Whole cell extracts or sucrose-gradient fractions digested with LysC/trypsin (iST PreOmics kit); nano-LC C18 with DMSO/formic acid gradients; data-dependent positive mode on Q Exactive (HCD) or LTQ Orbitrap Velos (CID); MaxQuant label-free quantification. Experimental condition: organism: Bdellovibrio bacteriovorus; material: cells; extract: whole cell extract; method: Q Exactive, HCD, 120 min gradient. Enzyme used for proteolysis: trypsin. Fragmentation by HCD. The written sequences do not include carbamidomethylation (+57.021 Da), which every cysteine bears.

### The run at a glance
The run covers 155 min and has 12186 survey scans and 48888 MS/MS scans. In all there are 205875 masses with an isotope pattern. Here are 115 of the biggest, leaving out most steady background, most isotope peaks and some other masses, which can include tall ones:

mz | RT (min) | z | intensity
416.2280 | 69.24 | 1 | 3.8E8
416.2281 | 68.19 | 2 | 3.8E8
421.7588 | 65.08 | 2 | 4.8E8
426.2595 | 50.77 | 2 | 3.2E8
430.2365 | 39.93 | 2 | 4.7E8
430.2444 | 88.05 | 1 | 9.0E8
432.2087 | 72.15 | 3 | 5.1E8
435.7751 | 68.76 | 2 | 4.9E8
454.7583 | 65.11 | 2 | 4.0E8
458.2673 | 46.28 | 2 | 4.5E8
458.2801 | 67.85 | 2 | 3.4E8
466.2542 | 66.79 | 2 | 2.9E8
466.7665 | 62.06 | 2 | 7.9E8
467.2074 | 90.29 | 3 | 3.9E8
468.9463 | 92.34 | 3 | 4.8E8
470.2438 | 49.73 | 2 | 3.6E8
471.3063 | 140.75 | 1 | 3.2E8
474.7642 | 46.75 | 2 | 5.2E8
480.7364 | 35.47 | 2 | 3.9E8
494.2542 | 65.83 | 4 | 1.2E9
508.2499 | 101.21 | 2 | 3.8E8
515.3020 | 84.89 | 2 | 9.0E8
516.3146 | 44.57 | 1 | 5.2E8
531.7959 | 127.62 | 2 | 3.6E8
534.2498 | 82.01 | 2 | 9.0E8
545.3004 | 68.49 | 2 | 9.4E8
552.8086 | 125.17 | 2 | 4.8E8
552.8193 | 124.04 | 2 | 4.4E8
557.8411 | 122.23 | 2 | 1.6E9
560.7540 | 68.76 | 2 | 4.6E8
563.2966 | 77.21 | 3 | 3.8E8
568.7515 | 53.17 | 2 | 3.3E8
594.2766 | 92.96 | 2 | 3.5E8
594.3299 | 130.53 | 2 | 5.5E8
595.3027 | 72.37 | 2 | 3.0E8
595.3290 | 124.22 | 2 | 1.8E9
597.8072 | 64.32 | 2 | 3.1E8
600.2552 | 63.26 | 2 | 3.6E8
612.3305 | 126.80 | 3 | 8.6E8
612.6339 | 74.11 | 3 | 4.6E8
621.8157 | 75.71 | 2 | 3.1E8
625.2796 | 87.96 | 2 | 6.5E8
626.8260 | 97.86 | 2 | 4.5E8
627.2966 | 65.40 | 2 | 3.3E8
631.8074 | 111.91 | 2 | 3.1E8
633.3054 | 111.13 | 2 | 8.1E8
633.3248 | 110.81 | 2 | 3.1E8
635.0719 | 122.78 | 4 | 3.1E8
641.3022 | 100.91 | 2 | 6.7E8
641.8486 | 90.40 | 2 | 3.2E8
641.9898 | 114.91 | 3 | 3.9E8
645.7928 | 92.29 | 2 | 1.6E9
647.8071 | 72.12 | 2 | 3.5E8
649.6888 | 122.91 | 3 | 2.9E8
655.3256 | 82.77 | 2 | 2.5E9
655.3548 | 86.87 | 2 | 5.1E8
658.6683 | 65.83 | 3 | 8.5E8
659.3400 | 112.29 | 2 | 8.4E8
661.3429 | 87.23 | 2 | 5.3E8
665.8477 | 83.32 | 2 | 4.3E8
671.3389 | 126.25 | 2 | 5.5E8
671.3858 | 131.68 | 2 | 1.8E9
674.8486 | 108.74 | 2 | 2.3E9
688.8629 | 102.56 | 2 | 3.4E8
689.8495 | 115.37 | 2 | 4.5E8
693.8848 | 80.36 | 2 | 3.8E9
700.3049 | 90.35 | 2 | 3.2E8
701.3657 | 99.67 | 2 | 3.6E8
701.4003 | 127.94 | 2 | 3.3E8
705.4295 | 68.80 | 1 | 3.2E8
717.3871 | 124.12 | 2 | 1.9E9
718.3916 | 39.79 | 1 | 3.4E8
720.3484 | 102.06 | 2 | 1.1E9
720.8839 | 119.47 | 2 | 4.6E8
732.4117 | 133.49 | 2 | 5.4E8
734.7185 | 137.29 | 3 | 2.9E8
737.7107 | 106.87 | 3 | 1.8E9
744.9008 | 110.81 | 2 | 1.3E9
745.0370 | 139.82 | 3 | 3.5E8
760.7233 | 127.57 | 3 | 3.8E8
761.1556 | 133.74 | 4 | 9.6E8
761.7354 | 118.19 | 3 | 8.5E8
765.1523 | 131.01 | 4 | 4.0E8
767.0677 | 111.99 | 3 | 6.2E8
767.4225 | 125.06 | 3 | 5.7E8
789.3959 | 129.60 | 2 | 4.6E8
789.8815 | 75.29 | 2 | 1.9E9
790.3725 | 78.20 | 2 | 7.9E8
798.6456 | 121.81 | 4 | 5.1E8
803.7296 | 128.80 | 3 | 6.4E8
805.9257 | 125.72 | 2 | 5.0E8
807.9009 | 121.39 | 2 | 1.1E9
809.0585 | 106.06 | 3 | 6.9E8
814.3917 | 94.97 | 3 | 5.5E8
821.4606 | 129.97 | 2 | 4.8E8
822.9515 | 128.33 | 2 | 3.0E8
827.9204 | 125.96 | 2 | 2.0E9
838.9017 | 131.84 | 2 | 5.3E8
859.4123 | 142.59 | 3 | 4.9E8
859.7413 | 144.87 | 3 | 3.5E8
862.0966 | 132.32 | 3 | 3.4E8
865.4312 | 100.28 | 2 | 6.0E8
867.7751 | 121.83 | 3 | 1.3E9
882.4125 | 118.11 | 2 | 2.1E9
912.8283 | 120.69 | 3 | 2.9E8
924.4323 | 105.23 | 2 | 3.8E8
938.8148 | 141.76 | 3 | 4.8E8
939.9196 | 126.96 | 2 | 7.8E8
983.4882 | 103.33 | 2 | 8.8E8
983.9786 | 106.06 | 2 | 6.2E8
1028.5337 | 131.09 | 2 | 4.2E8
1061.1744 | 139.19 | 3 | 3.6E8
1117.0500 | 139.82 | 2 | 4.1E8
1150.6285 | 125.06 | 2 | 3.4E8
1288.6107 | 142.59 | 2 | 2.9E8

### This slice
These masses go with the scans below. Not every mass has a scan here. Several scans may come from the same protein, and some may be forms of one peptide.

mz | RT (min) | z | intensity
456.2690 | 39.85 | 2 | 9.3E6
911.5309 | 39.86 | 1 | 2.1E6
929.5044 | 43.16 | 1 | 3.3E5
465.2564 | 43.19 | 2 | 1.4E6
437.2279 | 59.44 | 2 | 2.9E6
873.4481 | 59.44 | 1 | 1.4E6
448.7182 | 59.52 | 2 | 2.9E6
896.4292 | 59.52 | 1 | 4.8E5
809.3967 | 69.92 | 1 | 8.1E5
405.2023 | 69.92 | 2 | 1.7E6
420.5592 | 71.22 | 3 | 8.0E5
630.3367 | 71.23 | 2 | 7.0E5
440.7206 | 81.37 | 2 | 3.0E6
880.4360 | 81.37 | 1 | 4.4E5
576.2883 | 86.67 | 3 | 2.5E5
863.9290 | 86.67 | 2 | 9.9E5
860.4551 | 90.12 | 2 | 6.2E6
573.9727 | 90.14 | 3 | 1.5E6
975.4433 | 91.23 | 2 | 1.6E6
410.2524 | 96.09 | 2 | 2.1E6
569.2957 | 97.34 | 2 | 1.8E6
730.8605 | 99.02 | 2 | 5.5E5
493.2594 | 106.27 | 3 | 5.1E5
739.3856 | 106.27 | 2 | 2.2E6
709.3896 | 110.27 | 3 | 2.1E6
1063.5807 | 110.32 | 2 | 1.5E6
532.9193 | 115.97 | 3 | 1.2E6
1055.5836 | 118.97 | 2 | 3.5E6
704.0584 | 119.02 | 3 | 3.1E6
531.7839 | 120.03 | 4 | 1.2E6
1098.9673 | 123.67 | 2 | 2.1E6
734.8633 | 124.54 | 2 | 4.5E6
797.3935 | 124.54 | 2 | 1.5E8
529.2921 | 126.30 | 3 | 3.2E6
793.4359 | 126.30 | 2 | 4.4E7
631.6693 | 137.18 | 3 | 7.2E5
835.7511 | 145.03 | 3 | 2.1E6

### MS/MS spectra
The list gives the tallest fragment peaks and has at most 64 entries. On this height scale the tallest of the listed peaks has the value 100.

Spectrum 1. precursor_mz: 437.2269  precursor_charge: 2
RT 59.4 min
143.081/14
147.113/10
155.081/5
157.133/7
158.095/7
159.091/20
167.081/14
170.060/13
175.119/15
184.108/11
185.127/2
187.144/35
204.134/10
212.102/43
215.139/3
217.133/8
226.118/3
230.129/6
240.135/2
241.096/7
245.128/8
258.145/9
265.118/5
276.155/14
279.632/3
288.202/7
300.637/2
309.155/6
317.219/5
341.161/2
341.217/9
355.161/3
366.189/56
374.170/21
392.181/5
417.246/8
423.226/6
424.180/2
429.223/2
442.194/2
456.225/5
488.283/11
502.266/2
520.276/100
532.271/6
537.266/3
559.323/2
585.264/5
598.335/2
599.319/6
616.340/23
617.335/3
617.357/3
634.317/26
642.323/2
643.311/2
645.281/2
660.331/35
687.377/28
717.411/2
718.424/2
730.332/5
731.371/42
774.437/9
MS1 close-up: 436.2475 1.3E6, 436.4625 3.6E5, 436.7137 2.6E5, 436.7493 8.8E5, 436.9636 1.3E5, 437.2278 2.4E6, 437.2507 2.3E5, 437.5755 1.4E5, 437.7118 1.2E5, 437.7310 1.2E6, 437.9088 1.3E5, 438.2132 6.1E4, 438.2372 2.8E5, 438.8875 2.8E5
Marked peaks: 147.11 = y1 +K, 276.16 = y2 +E, 423.23 = y3 +F, 520.28 = y4 +P, 634.32 = y5 +N, 731.37 = y6 +P, 366.19 = y6(2+), 143.08 = b2 +AA, 240.14 = b3 +P, 258.15 = y2-H2O, 502.27 = y4-H2O, 309.16 = int(PNP), 374.17 = int(PFE), 456.23 = int(PNPF), 585.26 = int(PNPFE)
Likeliest peptide: AAPNPFEK
Probability: 99%

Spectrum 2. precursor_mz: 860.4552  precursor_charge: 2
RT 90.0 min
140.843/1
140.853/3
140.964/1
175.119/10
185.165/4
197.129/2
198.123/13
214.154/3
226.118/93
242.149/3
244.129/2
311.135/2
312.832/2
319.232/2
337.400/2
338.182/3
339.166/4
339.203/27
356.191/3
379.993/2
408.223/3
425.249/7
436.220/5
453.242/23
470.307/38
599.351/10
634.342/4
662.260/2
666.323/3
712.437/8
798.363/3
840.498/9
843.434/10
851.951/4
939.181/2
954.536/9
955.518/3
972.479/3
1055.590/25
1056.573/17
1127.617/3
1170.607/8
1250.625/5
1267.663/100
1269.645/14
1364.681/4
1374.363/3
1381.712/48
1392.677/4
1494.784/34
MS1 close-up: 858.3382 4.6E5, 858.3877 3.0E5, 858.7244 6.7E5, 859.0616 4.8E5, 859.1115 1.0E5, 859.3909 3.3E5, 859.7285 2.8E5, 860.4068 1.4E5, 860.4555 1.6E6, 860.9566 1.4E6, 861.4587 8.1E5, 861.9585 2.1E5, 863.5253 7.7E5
Marked peaks: 175.12 = y1 +R, 470.31 = y4 +PVV, 599.35 = y5 +E, 712.44 = y6 +L, 840.50 = y7 +Q, 954.54 = y8 +N, 1055.59 = y9 +T, 1170.61 = y10 +D, 1267.66 = y11 +P, 634.34 = y11(2+), 1381.71 = y12 +N, 1494.78 = y13 +I, 226.12 = b2 +PQ, 339.20 = b3 +I, 453.24 = b4 +N, 1250.63 = b11, 1364.68 = y12-NH3, 436.22 = b4-NH3, 198.12 = a2, 425.25 = a4, 851.95 = p-NH3(2+), 197.13 = int(PV), 214.15 = int(QI-CO), 242.15 = int(QI), 356.19 = int(QIN)
Likeliest peptide: PQINPDTNQLEPVVR
Probability: 99%

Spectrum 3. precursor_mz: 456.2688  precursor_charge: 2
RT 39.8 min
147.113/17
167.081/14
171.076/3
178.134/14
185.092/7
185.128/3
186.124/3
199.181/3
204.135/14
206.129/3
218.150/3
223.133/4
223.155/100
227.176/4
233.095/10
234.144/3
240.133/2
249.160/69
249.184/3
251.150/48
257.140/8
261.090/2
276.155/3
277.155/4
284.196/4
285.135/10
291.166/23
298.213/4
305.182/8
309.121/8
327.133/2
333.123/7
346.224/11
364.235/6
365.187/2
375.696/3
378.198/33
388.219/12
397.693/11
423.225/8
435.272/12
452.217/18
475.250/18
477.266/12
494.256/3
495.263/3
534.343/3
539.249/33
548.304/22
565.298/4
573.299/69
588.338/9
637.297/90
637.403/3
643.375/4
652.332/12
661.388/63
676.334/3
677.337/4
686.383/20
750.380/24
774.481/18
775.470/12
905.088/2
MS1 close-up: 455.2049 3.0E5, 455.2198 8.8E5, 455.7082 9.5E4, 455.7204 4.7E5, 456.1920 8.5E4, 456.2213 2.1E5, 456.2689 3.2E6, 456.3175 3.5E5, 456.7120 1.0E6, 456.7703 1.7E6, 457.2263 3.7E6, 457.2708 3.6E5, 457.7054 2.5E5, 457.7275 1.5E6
Marked peaks: 147.11 = y1 +K, 204.14 = y2 +G, 291.17 = y3 +S, 378.20 = y4 +S, 477.27 = y5 +V, 548.30 = y6 +A, 661.39 = y7 +I, 251.15 = b2 +HI, 364.24 = b3 +I, 435.27 = b4 +A, 534.34 = b5 +V, 186.12 = y2-H2O, 643.38 = y7-H2O, 346.22 = b3-H2O, 223.16 = a2, 185.13 = int(IA), 199.18 = int(II-CO), 227.18 = int(II), 284.20 = int(IAV), 298.21 = int(IIA)
Likeliest peptide: HIIAVSSGK
Probability: 99%
Probably mixed in: YLGQM[Oxidation]ASK [z=2] - 234.14 = y2, 277.16 = b2, 305.18 = y3, 452.22 = y4, 637.30 = y6, 750.38 = y7

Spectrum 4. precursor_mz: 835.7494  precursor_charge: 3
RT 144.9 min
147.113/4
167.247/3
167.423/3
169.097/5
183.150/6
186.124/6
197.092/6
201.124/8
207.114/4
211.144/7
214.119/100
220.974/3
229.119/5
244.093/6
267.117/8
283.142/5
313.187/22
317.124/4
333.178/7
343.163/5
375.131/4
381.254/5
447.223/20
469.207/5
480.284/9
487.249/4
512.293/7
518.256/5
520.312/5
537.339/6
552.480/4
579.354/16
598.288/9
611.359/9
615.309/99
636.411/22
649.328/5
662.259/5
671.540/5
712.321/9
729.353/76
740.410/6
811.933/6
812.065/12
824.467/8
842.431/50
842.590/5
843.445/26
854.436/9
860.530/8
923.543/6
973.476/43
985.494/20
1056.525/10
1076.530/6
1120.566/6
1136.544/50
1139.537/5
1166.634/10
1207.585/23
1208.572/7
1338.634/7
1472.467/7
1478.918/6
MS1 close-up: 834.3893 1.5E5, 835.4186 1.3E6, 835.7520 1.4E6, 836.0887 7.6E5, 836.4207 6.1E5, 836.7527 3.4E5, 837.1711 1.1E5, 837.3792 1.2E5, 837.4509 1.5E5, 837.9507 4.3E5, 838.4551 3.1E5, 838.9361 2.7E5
Marked peaks: 147.11 = y1 +K, 333.18 = y3 +GE, 447.22 = y4 +N, 518.26 = y5 +A, 615.31 = y6 +P, 729.35 = y7 +N, 842.43 = y8 +I, 973.48 = y9 +M, 487.25 = y9(2+), 1136.54 = y10 +Y, 1207.59 = y11 +A, 1338.63 = y12 +M, 214.12 = b2 +VN, 313.19 = b3 +V, 636.41 = b6 +PLL, 824.47 = b8 +GM, 923.54 = b9 +V, 1166.63 = b11 +EN, 598.29 = y6-NH3, 712.32 = y7-NH3, 197.09 = b2-NH3, 186.12 = a2, 169.10 = int(PA), 183.15 = int(PL-CO), 201.12 = int(VE-CO), 211.14 = int(PL), 229.12 = int(VE), 244.09 = int(EN), 283.14 = int(NPA), 343.16 = int(VEN), 375.13 = int(ENM), 469.21 = int(PANGE), 512.29 = int(PLLGM), 611.36 = int(PLLGMV)
Likeliest peptide: VNVPLLGMVENMAYMINPANGEK at M+1
Probability: 99%

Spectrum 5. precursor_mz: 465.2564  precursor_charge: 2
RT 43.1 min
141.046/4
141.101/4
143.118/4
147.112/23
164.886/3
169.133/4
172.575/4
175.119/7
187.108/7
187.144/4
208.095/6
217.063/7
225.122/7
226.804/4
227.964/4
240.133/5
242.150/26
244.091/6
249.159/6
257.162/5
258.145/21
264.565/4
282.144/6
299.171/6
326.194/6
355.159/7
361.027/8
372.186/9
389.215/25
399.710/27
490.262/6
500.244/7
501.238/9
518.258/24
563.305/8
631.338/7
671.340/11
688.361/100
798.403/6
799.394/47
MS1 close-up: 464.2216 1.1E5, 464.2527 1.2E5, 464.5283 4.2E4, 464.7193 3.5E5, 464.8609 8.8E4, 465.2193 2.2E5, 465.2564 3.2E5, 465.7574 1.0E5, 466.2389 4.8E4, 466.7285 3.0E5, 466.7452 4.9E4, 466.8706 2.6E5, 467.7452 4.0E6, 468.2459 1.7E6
Marked peaks: 147.11 = y1 +K, 389.22 = y3 +NQ, 518.26 = y4 +E, 631.34 = y5 +L, 688.36 = y6 +G, 242.15 = b2 +IQ, 299.17 = b3 +G, 257.16 = y2-H2O, 258.15 = y2-NH3, 372.19 = y3-NH3, 500.24 = y4-H2O, 501.24 = y4-NH3, 671.34 = y6-NH3, 798.40 = y7-H2O, 799.39 = y7-NH3, 399.71 = y7-H2O(2+), 225.12 = b2-NH3, 282.14 = b3-NH3, 244.09 = int(EN)
Likeliest peptide: IQGLENQK
Probability: 99%

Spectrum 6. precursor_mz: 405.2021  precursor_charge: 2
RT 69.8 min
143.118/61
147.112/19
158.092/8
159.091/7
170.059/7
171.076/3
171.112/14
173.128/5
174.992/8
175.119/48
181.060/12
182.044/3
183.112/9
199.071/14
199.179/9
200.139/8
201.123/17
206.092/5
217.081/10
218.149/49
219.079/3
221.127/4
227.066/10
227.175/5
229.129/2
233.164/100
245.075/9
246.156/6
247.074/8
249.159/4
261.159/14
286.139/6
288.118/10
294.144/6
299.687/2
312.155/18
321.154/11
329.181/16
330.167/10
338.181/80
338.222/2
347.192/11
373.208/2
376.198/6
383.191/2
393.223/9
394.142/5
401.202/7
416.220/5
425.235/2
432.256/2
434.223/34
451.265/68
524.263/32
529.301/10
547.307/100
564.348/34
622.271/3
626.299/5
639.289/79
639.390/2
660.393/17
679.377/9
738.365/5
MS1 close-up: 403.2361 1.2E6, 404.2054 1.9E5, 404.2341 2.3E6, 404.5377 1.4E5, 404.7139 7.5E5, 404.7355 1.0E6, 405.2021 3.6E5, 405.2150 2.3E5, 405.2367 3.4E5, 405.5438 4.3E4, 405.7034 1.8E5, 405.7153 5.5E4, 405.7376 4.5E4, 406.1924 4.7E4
Marked peaks: 175.12 = y1 +R, 246.16 = y2 +A, 393.22 = y3 +F, 524.26 = y4 +M, 639.29 = y5 +D, 738.37 = y6 +V, 171.11 = b2 +AV, 286.14 = b3 +D, 158.09 = y1-NH3, 229.13 = y2-NH3, 376.20 = y3-NH3, 143.12 = a2, 394.14 = int(DMF)
Likeliest peptide: AVDMFAR
Probability: 99%

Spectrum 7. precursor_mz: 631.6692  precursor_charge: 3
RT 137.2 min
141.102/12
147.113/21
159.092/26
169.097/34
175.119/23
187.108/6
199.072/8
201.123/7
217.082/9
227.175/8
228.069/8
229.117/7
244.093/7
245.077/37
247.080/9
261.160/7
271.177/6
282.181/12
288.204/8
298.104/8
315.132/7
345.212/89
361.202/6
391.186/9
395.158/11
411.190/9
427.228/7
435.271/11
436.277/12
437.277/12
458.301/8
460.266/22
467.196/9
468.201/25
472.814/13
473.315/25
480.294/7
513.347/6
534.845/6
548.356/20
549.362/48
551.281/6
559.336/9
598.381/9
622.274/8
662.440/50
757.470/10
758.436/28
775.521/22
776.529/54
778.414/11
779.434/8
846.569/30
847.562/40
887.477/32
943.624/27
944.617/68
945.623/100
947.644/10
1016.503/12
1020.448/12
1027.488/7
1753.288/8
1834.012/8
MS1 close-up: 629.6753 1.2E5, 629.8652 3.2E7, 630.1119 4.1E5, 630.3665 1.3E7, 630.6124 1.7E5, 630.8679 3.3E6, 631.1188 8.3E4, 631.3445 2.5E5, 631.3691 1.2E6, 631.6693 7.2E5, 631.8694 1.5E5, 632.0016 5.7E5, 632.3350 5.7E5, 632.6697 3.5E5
Marked peaks: 175.12 = y1 +R, 361.20 = y2 +W, 460.27 = y3 +V, 559.34 = y4 +V, 758.44 = y7 +GAA, 887.48 = y8 +E, 1016.50 = y9 +E, 778.41 = b7, 159.09 = imm. W
Likeliest peptide: LM[Oxidation]SIGFLVEEGAAVVWR
Probability: 90%

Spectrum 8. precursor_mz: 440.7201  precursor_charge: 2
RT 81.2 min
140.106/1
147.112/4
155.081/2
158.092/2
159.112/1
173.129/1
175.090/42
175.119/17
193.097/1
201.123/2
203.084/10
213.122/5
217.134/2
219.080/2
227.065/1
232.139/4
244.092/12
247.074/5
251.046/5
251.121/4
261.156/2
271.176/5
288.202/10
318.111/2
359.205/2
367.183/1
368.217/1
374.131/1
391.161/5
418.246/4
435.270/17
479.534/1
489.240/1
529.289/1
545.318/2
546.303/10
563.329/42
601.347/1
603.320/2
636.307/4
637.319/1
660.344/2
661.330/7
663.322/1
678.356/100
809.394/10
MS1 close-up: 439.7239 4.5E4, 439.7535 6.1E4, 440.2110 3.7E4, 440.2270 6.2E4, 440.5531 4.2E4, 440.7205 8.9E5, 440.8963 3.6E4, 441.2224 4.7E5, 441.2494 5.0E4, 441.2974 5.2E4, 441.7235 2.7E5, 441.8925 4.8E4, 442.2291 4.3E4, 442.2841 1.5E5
Marked peaks: 175.12 = y1 +R, 288.20 = y2 +L, 435.27 = y3 +F, 563.33 = y4 +Q, 678.36 = y5 +D, 809.39 = y6 +M, 203.08 = b2 +AM, 318.11 = b3 +D, 158.09 = y1-NH3, 271.18 = y2-NH3, 418.25 = y3-NH3, 545.32 = y4-H2O, 546.30 = y4-NH3, 660.34 = y5-H2O, 661.33 = y5-NH3, 175.09 = a2, 219.08 = int(MD-CO), 244.09 = int(DQ), 247.07 = int(MD), 391.16 = int(DQF)
Likeliest peptide: AMDQFLR
Probability: 99%

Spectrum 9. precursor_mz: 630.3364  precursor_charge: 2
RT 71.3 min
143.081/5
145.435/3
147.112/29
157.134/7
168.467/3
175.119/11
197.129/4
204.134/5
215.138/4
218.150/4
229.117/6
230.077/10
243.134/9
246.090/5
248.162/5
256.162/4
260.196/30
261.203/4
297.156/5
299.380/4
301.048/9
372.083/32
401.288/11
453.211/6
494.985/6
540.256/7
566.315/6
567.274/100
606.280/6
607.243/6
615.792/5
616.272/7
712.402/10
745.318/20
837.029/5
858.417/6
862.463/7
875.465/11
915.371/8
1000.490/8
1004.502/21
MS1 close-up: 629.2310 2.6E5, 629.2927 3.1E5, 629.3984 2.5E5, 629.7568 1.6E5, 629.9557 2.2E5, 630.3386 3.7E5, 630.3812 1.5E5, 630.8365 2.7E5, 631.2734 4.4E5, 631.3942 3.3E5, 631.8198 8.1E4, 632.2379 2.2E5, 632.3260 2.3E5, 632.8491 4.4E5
Marked peaks: 147.11 = y1 +K, 260.20 = y2 +I, 712.40 = y6, 875.47 = y7 +Y, 1004.50 = y8 +E, 143.08 = b2 +AA, 256.16 = b3 +I, 1000.49 = b9, 453.21 = int(SHID)
Likeliest peptide: AAIEYSHIDIK
Probability: 99%

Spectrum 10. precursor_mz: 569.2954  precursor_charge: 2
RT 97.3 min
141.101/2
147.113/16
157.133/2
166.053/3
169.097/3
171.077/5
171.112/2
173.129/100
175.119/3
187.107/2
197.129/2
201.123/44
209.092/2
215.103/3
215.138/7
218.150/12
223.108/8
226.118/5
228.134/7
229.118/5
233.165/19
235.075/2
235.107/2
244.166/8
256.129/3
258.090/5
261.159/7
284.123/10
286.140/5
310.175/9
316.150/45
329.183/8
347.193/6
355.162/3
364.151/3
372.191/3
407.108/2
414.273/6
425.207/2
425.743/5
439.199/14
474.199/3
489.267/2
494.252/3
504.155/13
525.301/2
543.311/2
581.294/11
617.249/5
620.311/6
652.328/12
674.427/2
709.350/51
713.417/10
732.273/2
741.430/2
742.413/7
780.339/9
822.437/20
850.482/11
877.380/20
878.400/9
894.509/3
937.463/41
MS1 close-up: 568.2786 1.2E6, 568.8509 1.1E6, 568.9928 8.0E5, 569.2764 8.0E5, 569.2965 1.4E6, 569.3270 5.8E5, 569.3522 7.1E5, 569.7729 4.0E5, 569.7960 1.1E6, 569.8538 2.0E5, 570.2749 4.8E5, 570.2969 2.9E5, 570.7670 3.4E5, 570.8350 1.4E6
Marked peaks: 147.11 = y1 +K, 218.15 = y2 +A, 347.19 = y3 +E, 581.29 = y5 +SF, 652.33 = y6 +A, 709.35 = y7 +G, 822.44 = y8 +L, 937.46 = y9 +D, 201.12 = b2 +SL, 316.15 = b3 +D, 329.18 = y3-H2O, 173.13 = a2, 171.11 = int(LG), 229.12 = int(LD), 235.11 = int(SF), 286.14 = int(DLG), 364.15 = int(SFE)
Likeliest peptide: SLDLGASFEAK
Probability: 99%

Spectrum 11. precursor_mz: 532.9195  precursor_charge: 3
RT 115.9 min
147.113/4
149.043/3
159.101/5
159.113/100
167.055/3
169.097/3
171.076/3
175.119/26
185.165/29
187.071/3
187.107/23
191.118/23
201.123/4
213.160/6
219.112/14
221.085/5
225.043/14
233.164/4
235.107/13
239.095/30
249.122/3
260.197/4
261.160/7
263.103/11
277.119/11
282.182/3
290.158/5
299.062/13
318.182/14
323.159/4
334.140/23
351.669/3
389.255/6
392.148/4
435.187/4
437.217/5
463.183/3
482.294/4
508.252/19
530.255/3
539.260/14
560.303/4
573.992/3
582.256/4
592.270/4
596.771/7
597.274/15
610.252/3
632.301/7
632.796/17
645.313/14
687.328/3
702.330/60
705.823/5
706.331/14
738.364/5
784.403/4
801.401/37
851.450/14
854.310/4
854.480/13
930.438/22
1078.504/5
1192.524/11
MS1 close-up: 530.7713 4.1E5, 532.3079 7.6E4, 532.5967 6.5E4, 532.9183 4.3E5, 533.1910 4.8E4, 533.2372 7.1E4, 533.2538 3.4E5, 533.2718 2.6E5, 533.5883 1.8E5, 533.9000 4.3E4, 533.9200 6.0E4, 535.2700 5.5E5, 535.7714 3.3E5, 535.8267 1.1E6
Marked peaks: 175.12 = y1 +R, 437.22 = y3 +FD, 219.11 = y3(2+), 508.25 = y4 +A, 645.31 = y5 +H, 323.16 = y5(2+), 702.33 = y6 +G, 351.67 = y6(2+), 801.40 = y7 +V, 930.44 = y8 +E, 539.26 = y9(2+) +F, 1192.52 = y10 +D, 596.77 = y10(2+), 632.30 = y11(2+) +A, 705.82 = y12(2+) +F, 187.11 = b2 +SV, 530.26 = y9-H2O(2+), 169.10 = b2-H2O, 159.11 = a2, 187.07 = int(AD), 235.11 = int(DF-CO), 249.12 = int(FE-CO), 263.10 = int(DF), 277.12 = int(FE), 318.18 = int(VFA), 334.14 = int(FAD), 392.15 = int(DFE), 463.18 = int(ADFE)
Likeliest peptide: SVFADFEVGHAFDR
Probability: 99%

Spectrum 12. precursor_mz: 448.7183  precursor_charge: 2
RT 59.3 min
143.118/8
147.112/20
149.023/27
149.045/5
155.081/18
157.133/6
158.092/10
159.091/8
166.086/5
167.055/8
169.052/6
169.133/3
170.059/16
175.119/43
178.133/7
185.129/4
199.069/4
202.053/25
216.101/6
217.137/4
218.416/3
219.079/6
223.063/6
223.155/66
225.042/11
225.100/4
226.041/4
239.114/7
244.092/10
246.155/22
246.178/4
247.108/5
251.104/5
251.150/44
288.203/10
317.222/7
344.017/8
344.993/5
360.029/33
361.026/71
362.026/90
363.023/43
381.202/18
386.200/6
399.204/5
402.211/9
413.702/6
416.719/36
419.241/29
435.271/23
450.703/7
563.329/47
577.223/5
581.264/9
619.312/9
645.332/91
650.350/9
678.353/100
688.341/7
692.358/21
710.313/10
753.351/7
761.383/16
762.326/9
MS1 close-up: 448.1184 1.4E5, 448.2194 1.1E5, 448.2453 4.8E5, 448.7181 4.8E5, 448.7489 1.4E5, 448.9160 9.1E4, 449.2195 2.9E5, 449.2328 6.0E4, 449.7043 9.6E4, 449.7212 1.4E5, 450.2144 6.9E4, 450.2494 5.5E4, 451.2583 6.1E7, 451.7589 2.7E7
Against scan 8, this peptide measures about 16.00 Da heavier. Shared peaks include scan 8's y1, y2, y3, y4 and y5. Moved by the same mass: scan 8's b2 to 219.08.
Marked peaks: 175.12 = y1 +R, 288.20 = y2 +L, 435.27 = y3 +F, 563.33 = y4 +Q, 678.35 = y5 +D, 219.08 = b2 +AM[Oxidation], 158.09 = y1-NH3, 155.08 = b2-CH4SO, 416.72 = p-CH4SO(2+)
Likeliest peptide: AM[Oxidation]DQFLR
Probability: 99%

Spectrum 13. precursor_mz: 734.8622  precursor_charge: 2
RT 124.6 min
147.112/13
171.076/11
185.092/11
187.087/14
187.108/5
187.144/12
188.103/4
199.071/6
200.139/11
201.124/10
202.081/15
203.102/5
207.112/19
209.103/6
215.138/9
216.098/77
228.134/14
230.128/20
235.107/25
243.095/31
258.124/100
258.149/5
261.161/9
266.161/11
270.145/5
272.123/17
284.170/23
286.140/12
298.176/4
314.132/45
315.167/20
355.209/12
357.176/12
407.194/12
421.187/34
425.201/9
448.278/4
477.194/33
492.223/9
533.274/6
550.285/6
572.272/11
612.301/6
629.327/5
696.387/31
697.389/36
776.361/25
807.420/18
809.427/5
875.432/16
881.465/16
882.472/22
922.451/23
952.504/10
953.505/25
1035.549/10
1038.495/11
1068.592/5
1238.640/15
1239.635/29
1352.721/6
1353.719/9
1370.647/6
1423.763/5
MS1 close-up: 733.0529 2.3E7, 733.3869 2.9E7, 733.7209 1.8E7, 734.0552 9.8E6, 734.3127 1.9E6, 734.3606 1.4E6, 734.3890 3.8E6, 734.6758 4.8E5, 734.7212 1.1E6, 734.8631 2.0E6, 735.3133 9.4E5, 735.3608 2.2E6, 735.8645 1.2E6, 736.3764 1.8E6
Marked peaks: 147.11 = y1 +K, 425.20 = y3 +YD, 572.27 = y4 +F, 776.36 = y6 +GF, 875.43 = y7 +V, 1038.50 = y8 +Y, 203.10 = b2 +TT, 407.19 = y3-H2O, 185.09 = b2-H2O, 298.18 = b3-H2O
Likeliest peptide: TTLNYVGFFYDK at M+1
Probability: 90%

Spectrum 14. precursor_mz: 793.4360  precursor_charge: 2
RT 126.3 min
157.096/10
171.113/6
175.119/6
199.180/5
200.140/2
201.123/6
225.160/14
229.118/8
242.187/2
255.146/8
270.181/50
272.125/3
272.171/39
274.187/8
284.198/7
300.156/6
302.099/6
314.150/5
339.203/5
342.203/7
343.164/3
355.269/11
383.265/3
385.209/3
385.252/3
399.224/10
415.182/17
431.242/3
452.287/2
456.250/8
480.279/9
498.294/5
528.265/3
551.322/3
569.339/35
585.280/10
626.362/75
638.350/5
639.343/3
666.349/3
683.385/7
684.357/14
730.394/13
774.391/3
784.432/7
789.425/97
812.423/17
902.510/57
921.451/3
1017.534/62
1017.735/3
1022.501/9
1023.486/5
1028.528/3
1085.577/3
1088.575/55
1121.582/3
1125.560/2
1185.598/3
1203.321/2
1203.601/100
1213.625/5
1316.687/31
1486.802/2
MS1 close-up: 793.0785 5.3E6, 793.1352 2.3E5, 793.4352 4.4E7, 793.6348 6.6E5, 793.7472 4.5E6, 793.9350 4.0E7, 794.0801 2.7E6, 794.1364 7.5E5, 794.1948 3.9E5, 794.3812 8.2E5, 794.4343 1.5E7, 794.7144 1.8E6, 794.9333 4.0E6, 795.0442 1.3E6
Marked peaks: 175.12 = y1 +R, 272.17 = y2 +P, 385.25 = y3 +I, 626.36 = y6 +GPS, 789.43 = y7 +Y, 902.51 = y8 +I, 1088.58 = y10 +AD, 1203.60 = y11 +D, 1316.69 = y12 +L, 1486.80 = y14 +GL, 157.10 = b2 +VG, 270.18 = b3 +L, 383.27 = b4 +L, 498.29 = b5 +D, 684.36 = b7 +AD, 1017.53 = b10 +IYG, 255.15 = y2-NH3, 1185.60 = y11-H2O, 480.28 = b5-H2O, 551.32 = b6-H2O, 666.35 = b7-H2O, 242.19 = a3, 355.27 = a4, 784.43 = p-H2O(2+), 171.11 = int(GL), 201.12 = int(SI), 229.12 = int(LD), 284.20 = int(GLL), 300.16 = int(LDA), 302.10 = int(DAD), 342.20 = int(LLD), 399.22 = int(GLLD), 415.18 = int(LDAD)
Likeliest peptide: VGLLDADIYGPSIPR
Probability: 99%

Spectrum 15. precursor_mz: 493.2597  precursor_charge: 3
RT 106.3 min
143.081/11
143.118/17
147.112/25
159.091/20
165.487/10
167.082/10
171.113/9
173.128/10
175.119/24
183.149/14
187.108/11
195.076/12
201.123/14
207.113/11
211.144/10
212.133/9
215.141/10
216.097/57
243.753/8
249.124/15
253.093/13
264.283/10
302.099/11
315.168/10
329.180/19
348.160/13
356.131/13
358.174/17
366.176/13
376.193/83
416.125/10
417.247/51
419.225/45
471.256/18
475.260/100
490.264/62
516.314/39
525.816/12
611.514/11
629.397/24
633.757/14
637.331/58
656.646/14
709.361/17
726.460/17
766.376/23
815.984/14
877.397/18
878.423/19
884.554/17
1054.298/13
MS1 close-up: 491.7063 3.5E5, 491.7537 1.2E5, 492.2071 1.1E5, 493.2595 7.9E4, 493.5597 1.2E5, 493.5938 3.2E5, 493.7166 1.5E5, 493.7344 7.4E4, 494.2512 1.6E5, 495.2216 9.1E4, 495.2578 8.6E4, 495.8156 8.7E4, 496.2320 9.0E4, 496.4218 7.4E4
Marked peaks: 147.11 = y1 +K, 419.23 = y4 +SQG, 490.26 = y5 +A, 637.33 = y6 +F, 766.38 = y7 +E, 143.08 = b2 +AA, 358.17 = b4 +SQ, 471.26 = b5 +I, 187.11 = y2-NH3, 315.17 = y3-NH3, 877.40 = y8-NH3, 329.18 = int(SQI)
Likeliest peptide: AASQILQEFASQGK
Probability: 99%

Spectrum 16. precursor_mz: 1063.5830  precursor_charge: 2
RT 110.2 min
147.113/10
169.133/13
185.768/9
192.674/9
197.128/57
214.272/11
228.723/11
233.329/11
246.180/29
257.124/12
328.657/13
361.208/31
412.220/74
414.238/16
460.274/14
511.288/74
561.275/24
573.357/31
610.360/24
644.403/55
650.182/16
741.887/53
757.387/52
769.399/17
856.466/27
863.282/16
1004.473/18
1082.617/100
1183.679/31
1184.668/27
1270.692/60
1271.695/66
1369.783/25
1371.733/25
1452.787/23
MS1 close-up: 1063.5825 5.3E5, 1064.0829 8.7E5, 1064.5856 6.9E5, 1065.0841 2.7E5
Marked peaks: 147.11 = y1 +K, 246.18 = y2 +V, 361.21 = y3 +D, 460.27 = y4 +V, 573.36 = y5 +L, 644.40 = y6 +A, 1082.62 = y10, 1183.68 = y11 +T, 1270.69 = y12 +S, 1369.78 = y13 +V, 197.13 = b2 +VP, 511.29 = b6, 610.36 = b7 +V, 757.39 = b8 +M[Oxidation], 856.47 = b9 +V, 169.13 = a2, 412.22 = int(PVSGA), 1271.70 = y12 M+1
Likeliest peptide: VPVSGAVM[Oxidation]VSTPQNVALVDVK
Probability: 99%

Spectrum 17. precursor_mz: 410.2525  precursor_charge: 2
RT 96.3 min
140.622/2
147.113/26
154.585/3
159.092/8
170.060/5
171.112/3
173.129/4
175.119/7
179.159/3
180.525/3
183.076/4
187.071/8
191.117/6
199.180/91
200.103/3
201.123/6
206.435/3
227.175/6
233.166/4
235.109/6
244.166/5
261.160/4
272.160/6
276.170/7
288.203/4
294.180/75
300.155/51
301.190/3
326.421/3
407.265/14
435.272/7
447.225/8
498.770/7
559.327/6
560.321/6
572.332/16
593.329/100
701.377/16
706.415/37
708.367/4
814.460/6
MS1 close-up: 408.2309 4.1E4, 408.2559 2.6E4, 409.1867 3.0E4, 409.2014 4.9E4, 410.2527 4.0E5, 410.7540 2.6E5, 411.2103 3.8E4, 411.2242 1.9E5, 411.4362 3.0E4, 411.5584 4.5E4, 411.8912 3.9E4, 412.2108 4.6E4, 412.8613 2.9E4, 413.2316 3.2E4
Marked peaks: 147.11 = y1 +K, 294.18 = y2 +F, 407.27 = y3 +I, 593.33 = y5 +GE, 706.42 = y6 +I, 227.18 = b2 +LI, 276.17 = y2-H2O, 199.18 = a2, 171.11 = int(IG), 187.07 = int(GE), 233.17 = int(IF-CO), 261.16 = int(IF), 300.16 = int(IGE), 447.23 = int(GEIF)
Likeliest peptide: LIGEIFK
Probability: 70%

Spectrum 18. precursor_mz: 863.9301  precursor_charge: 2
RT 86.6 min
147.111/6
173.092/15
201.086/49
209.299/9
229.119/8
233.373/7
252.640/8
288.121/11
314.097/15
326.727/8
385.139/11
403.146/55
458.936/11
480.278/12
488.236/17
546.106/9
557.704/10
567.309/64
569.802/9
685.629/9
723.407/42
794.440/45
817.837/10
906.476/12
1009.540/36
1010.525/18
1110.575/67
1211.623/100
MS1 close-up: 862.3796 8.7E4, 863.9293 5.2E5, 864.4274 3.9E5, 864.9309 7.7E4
Marked peaks: 147.11 = y1 +K, 480.28 = y4 +LGY, 567.31 = y5 +S, 723.41 = y7 +GV, 794.44 = y8 +A, 1009.54 = y10 +SQ, 1110.58 = y11 +T, 1211.62 = y12 +T, 201.09 = b2 +AE, 288.12 = b3 +S, 403.15 = b4 +D, 385.14 = b4-H2O, 173.09 = a2, 229.12 = int(DI)
Likeliest peptide: AESDITTSQAGVSLGYK
Probability: 99%

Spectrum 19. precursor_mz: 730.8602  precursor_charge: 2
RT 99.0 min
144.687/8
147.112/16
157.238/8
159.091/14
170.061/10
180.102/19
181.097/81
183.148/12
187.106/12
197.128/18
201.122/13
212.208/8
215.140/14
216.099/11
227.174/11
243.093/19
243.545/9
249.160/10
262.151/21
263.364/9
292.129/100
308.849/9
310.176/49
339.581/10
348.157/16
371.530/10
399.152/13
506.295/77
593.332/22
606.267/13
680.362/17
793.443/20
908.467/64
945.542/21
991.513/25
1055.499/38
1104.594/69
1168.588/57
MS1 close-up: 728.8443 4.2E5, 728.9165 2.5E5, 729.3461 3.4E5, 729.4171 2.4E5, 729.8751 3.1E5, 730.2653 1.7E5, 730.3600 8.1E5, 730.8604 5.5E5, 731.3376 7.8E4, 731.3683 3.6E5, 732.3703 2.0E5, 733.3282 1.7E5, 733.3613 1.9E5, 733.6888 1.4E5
Marked peaks: 147.11 = y1 +K, 310.18 = y2 +Y, 506.30 = y4 +PV, 593.33 = y5 +S, 680.36 = y6 +S, 793.44 = y7 +L, 908.47 = y8 +D, 1055.50 = y9 +M[Oxidation], 1168.59 = y10 +L, 292.13 = b2 +YQ, 991.51 = y9-CH4SO, 1104.59 = y10-CH4SO, 197.13 = int(PV), 201.12 = int(LS)
Likeliest peptide: YQLM[Oxidation]DLSSPVYK at M+1
Probability: 99%

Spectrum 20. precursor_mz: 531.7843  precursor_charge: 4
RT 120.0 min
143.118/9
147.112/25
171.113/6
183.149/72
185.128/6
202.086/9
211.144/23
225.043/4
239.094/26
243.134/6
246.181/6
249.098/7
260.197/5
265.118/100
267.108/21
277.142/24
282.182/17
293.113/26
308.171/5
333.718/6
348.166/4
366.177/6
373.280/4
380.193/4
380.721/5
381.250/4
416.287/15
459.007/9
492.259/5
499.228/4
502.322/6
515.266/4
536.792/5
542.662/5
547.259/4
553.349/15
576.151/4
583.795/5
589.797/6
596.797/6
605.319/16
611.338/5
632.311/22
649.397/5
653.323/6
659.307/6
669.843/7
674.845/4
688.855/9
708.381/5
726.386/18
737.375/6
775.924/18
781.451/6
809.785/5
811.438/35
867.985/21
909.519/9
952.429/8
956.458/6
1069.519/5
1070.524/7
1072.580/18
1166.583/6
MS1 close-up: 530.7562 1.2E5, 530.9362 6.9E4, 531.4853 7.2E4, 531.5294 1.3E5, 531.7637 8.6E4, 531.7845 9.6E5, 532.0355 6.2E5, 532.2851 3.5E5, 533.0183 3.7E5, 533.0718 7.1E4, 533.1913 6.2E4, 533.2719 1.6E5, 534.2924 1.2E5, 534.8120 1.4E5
Marked peaks: 147.11 = y1 +K, 246.18 = y2 +V, 416.29 = y4 +GL, 553.35 = y5 +H, 333.72 = y6(2+) +L, 781.45 = y7 +D, 909.52 = y8 +Q, 1072.58 = y9 +Y, 536.79 = y9(2+), 605.32 = y10(2+) +H, 669.84 = y11(2+) +E, 726.39 = y12(2+) +L, 775.92 = y13(2+) +V, 811.44 = y14(2+) +A, 867.99 = y15(2+) +L, 611.34 = y16(3+) +P, 293.11 = b2 +YE, 649.40 = y6-NH3, 265.12 = a2, 143.12 = int(AV-CO), 171.11 = int(AV), 183.15 = int(PL-CO), 185.13 = int(LA), 211.14 = int(PL), 243.13 = int(LE), 249.10 = int(EH-H2O), 267.11 = int(EH), 282.18 = int(PLA), 308.17 = int(LHG), 366.18 = int(DLH), 380.19 = int(LEH), 381.25 = int(PLAV)
Likeliest peptide: YEPLAVLEHYQDLHGLVK
Probability: 99%

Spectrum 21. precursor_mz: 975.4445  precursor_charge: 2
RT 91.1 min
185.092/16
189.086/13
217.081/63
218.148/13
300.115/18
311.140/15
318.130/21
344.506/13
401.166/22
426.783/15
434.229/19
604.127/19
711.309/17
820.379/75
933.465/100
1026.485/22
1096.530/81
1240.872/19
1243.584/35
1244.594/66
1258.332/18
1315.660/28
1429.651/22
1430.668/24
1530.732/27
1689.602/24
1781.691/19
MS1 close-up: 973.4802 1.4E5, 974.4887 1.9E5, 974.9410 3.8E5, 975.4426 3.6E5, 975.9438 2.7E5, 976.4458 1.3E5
Marked peaks: 218.15 = y2 +AK, 434.23 = y4 +TD, 820.38 = y8, 933.47 = y9 +L, 1096.53 = y10 +Y, 1243.58 = y11 +F, 1429.65 = y13 +DA, 1530.73 = y14 +T, 217.08 = b2 +SE, 318.13 = b3 +T, 300.12 = b3-H2O, 401.17 = b4-H2O, 189.09 = a2, 311.14 = int(FY), 1244.59 = y11 M+1
Likeliest peptide: SETTTDAFYLGNNTTDAK at M+1
Probability: 99%

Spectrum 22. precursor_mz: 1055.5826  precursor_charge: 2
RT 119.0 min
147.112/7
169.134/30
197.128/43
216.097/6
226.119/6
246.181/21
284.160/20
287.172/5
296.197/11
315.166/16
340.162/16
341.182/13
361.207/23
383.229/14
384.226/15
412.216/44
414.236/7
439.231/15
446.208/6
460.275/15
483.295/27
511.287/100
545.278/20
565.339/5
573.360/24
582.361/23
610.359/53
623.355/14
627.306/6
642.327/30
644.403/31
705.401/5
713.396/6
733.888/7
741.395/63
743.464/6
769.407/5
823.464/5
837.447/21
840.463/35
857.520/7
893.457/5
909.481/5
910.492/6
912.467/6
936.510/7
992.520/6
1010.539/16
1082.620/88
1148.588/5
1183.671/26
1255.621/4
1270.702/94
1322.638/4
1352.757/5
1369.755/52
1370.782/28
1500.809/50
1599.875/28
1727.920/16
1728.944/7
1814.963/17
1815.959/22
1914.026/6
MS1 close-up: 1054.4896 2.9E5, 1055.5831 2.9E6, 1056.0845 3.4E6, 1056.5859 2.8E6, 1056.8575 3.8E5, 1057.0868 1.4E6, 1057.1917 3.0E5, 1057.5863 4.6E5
Relative to scan 16, the neutral mass is about 16.00 Da lighter. The peaks in common include scan 16's y3, y4, y5, y6, y10, y11, y12 and y13. Moved by the same mass: scan 16's b8 to 741.40, b9 to 840.46.
Marked peaks: 147.11 = y1 +K, 246.18 = y2 +V, 361.21 = y3 +D, 460.28 = y4 +V, 573.36 = y5 +L, 644.40 = y6 +A, 743.46 = y7 +V, 1082.62 = y10 +PQN, 1183.67 = y11 +T, 1270.70 = y12 +S, 1369.76 = y13 +V, 1500.81 = y14 +M, 1599.88 = y15 +V, 1727.92 = y17 +GA, 1814.96 = y18 +S, 1914.03 = y19 +V, 197.13 = b2 +VP, 296.20 = b3 +V, 383.23 = b4 +S, 511.29 = b6 +GA, 610.36 = b7 +V, 741.40 = b8 +M, 840.46 = b9 +V, 909.48 = b10-H2O, 1010.54 = b11-H2O, 169.13 = a2, 483.30 = a6, 582.36 = a7, 713.40 = a8, 216.10 = int(SGA), 226.12 = int(PQ), 284.16 = int(PVS), 315.17 = int(VSGA), 340.16 = int(PQN), 341.18 = int(PVSG), 412.22 = int(PVSGA), 439.23 = int(PQNV), 623.36 = int(PQNVAL), 1815.96 = y18 M+1
Likeliest peptide: VPVSGAVMVSTPQNVALVDVK
Probability: 99%

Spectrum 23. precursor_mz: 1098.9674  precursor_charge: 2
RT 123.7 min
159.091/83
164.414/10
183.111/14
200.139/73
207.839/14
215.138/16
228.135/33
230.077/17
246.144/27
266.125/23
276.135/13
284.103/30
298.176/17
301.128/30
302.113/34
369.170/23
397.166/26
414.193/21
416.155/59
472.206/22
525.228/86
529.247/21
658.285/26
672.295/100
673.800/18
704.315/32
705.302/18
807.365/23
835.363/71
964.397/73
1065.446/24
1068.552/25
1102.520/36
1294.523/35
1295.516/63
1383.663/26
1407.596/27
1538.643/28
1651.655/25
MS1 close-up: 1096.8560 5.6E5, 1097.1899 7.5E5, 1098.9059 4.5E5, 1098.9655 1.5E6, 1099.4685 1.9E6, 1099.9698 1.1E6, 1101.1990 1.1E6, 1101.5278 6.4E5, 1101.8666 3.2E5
Marked peaks: no ion series assigned
Likeliest peptide: unidentified

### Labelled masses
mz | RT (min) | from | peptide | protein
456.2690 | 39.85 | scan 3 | HIIAVSSGK | mrp
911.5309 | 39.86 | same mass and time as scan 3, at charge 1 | HIIAVSSGK | mrp
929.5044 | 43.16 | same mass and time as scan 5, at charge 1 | IQGLENQK | Formyl transferase N-terminal domain-containing protein (Q6MIK5)
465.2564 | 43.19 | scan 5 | IQGLENQK | Formyl transferase N-terminal domain-containing protein (Q6MIK5)
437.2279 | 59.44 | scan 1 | AAPNPFEK | mrp
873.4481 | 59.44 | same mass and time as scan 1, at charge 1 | AAPNPFEK | mrp
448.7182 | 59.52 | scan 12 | AM[Oxidation]DQFLR | mrp
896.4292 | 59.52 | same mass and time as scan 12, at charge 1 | AM[Oxidation]DQFLR | mrp
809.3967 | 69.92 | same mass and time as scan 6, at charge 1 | AVDMFAR | mrp
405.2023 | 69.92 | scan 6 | AVDMFAR | mrp
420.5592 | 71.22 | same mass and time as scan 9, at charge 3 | AAIEYSHIDIK | Outer membrane protein beta-barrel domain-containing protein (Q6MJ08)
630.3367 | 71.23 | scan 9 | AAIEYSHIDIK | Outer membrane protein beta-barrel domain-containing protein (Q6MJ08)
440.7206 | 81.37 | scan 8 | AMDQFLR | mrp
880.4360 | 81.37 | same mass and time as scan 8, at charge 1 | AMDQFLR | mrp
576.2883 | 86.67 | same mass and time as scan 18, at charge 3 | AESDITTSQAGVSLGYK | Outer membrane protein beta-barrel domain-containing protein (Q6MJ08)
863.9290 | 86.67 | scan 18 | AESDITTSQAGVSLGYK | Outer membrane protein beta-barrel domain-containing protein (Q6MJ08)
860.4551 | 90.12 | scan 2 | PQINPDTNQLEPVVR | mrp
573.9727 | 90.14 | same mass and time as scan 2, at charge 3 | PQINPDTNQLEPVVR | mrp
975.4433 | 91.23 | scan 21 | SETTTDAFYLGNNTTDAK at M+1 | Outer membrane protein beta-barrel domain-containing protein (Q6MJ08)
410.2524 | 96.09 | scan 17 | LIGEIFK (uncertain) | Uncharacterized protein (Q6MJT8), if the peptide is right
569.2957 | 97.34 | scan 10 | SLDLGASFEAK | Formyl transferase N-terminal domain-containing protein (Q6MIK5)
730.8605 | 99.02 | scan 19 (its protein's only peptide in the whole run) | YQLM[Oxidation]DLSSPVYK at M+1 | Uncharacterized protein (Q6MMG9) (rests on one peptide)
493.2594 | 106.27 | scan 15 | AASQILQEFASQGK | Formyl transferase N-terminal domain-containing protein (Q6MIK5)
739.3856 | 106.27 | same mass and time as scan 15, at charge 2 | AASQILQEFASQGK | Formyl transferase N-terminal domain-containing protein (Q6MIK5)
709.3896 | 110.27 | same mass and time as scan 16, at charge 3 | VPVSGAVM[Oxidation]VSTPQNVALVDVK | mrp
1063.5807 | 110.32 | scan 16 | VPVSGAVM[Oxidation]VSTPQNVALVDVK | mrp
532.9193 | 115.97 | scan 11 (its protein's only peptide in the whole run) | SVFADFEVGHAFDR | Uncharacterized protein (Q6MMG9) (rests on one peptide)
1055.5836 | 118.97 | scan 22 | VPVSGAVMVSTPQNVALVDVK | mrp
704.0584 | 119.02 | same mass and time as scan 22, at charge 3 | VPVSGAVMVSTPQNVALVDVK | mrp
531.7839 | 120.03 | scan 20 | YEPLAVLEHYQDLHGLVK | pgp
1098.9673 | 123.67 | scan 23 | unknown | -
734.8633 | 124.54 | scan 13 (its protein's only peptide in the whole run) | TTLNYVGFFYDK at M+1 | Uncharacterized protein (Q6MMG9) (rests on one peptide)
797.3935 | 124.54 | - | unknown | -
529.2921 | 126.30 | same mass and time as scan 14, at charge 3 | VGLLDADIYGPSIPR | mrp
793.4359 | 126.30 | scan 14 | VGLLDADIYGPSIPR | mrp
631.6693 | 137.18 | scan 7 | LM[Oxidation]SIGFLVEEGAAVVWR | mrp
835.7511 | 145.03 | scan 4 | VNVPLLGMVENMAYMINPANGEK at M+1 | mrp

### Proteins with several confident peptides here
- Scans 1, 2, 3, 4, 6, 7, 8, 12, 14, 16 and 22: 9 peptides of Iron-sulfur cluster carrier protein (mrp, Q6MNU8). These scans cover residues 2-9, 18-26, 49-63, 72-86, 91-107, 114-120, 149-169 and 171-200 of its 266 residues.
- Scans 5, 10 and 15: 3 peptides of Formyl transferase N-terminal domain-containing protein (Bd3150, Q6MIK5). These scans cover residues 189-221 of its 246 residues.
- Scans 9, 18 and 21: 3 peptides of Outer membrane protein beta-barrel domain-containing protein (Bd2985, Q6MJ08). These scans cover residues 134-168 and 221-231 of its 251 residues.
- Scans 11, 13 and 19: 3 peptides of Uncharacterized protein (Bd1662, Q6MMG9). These scans cover residues 39-50, 62-73 and 274-287 of its 320 residues.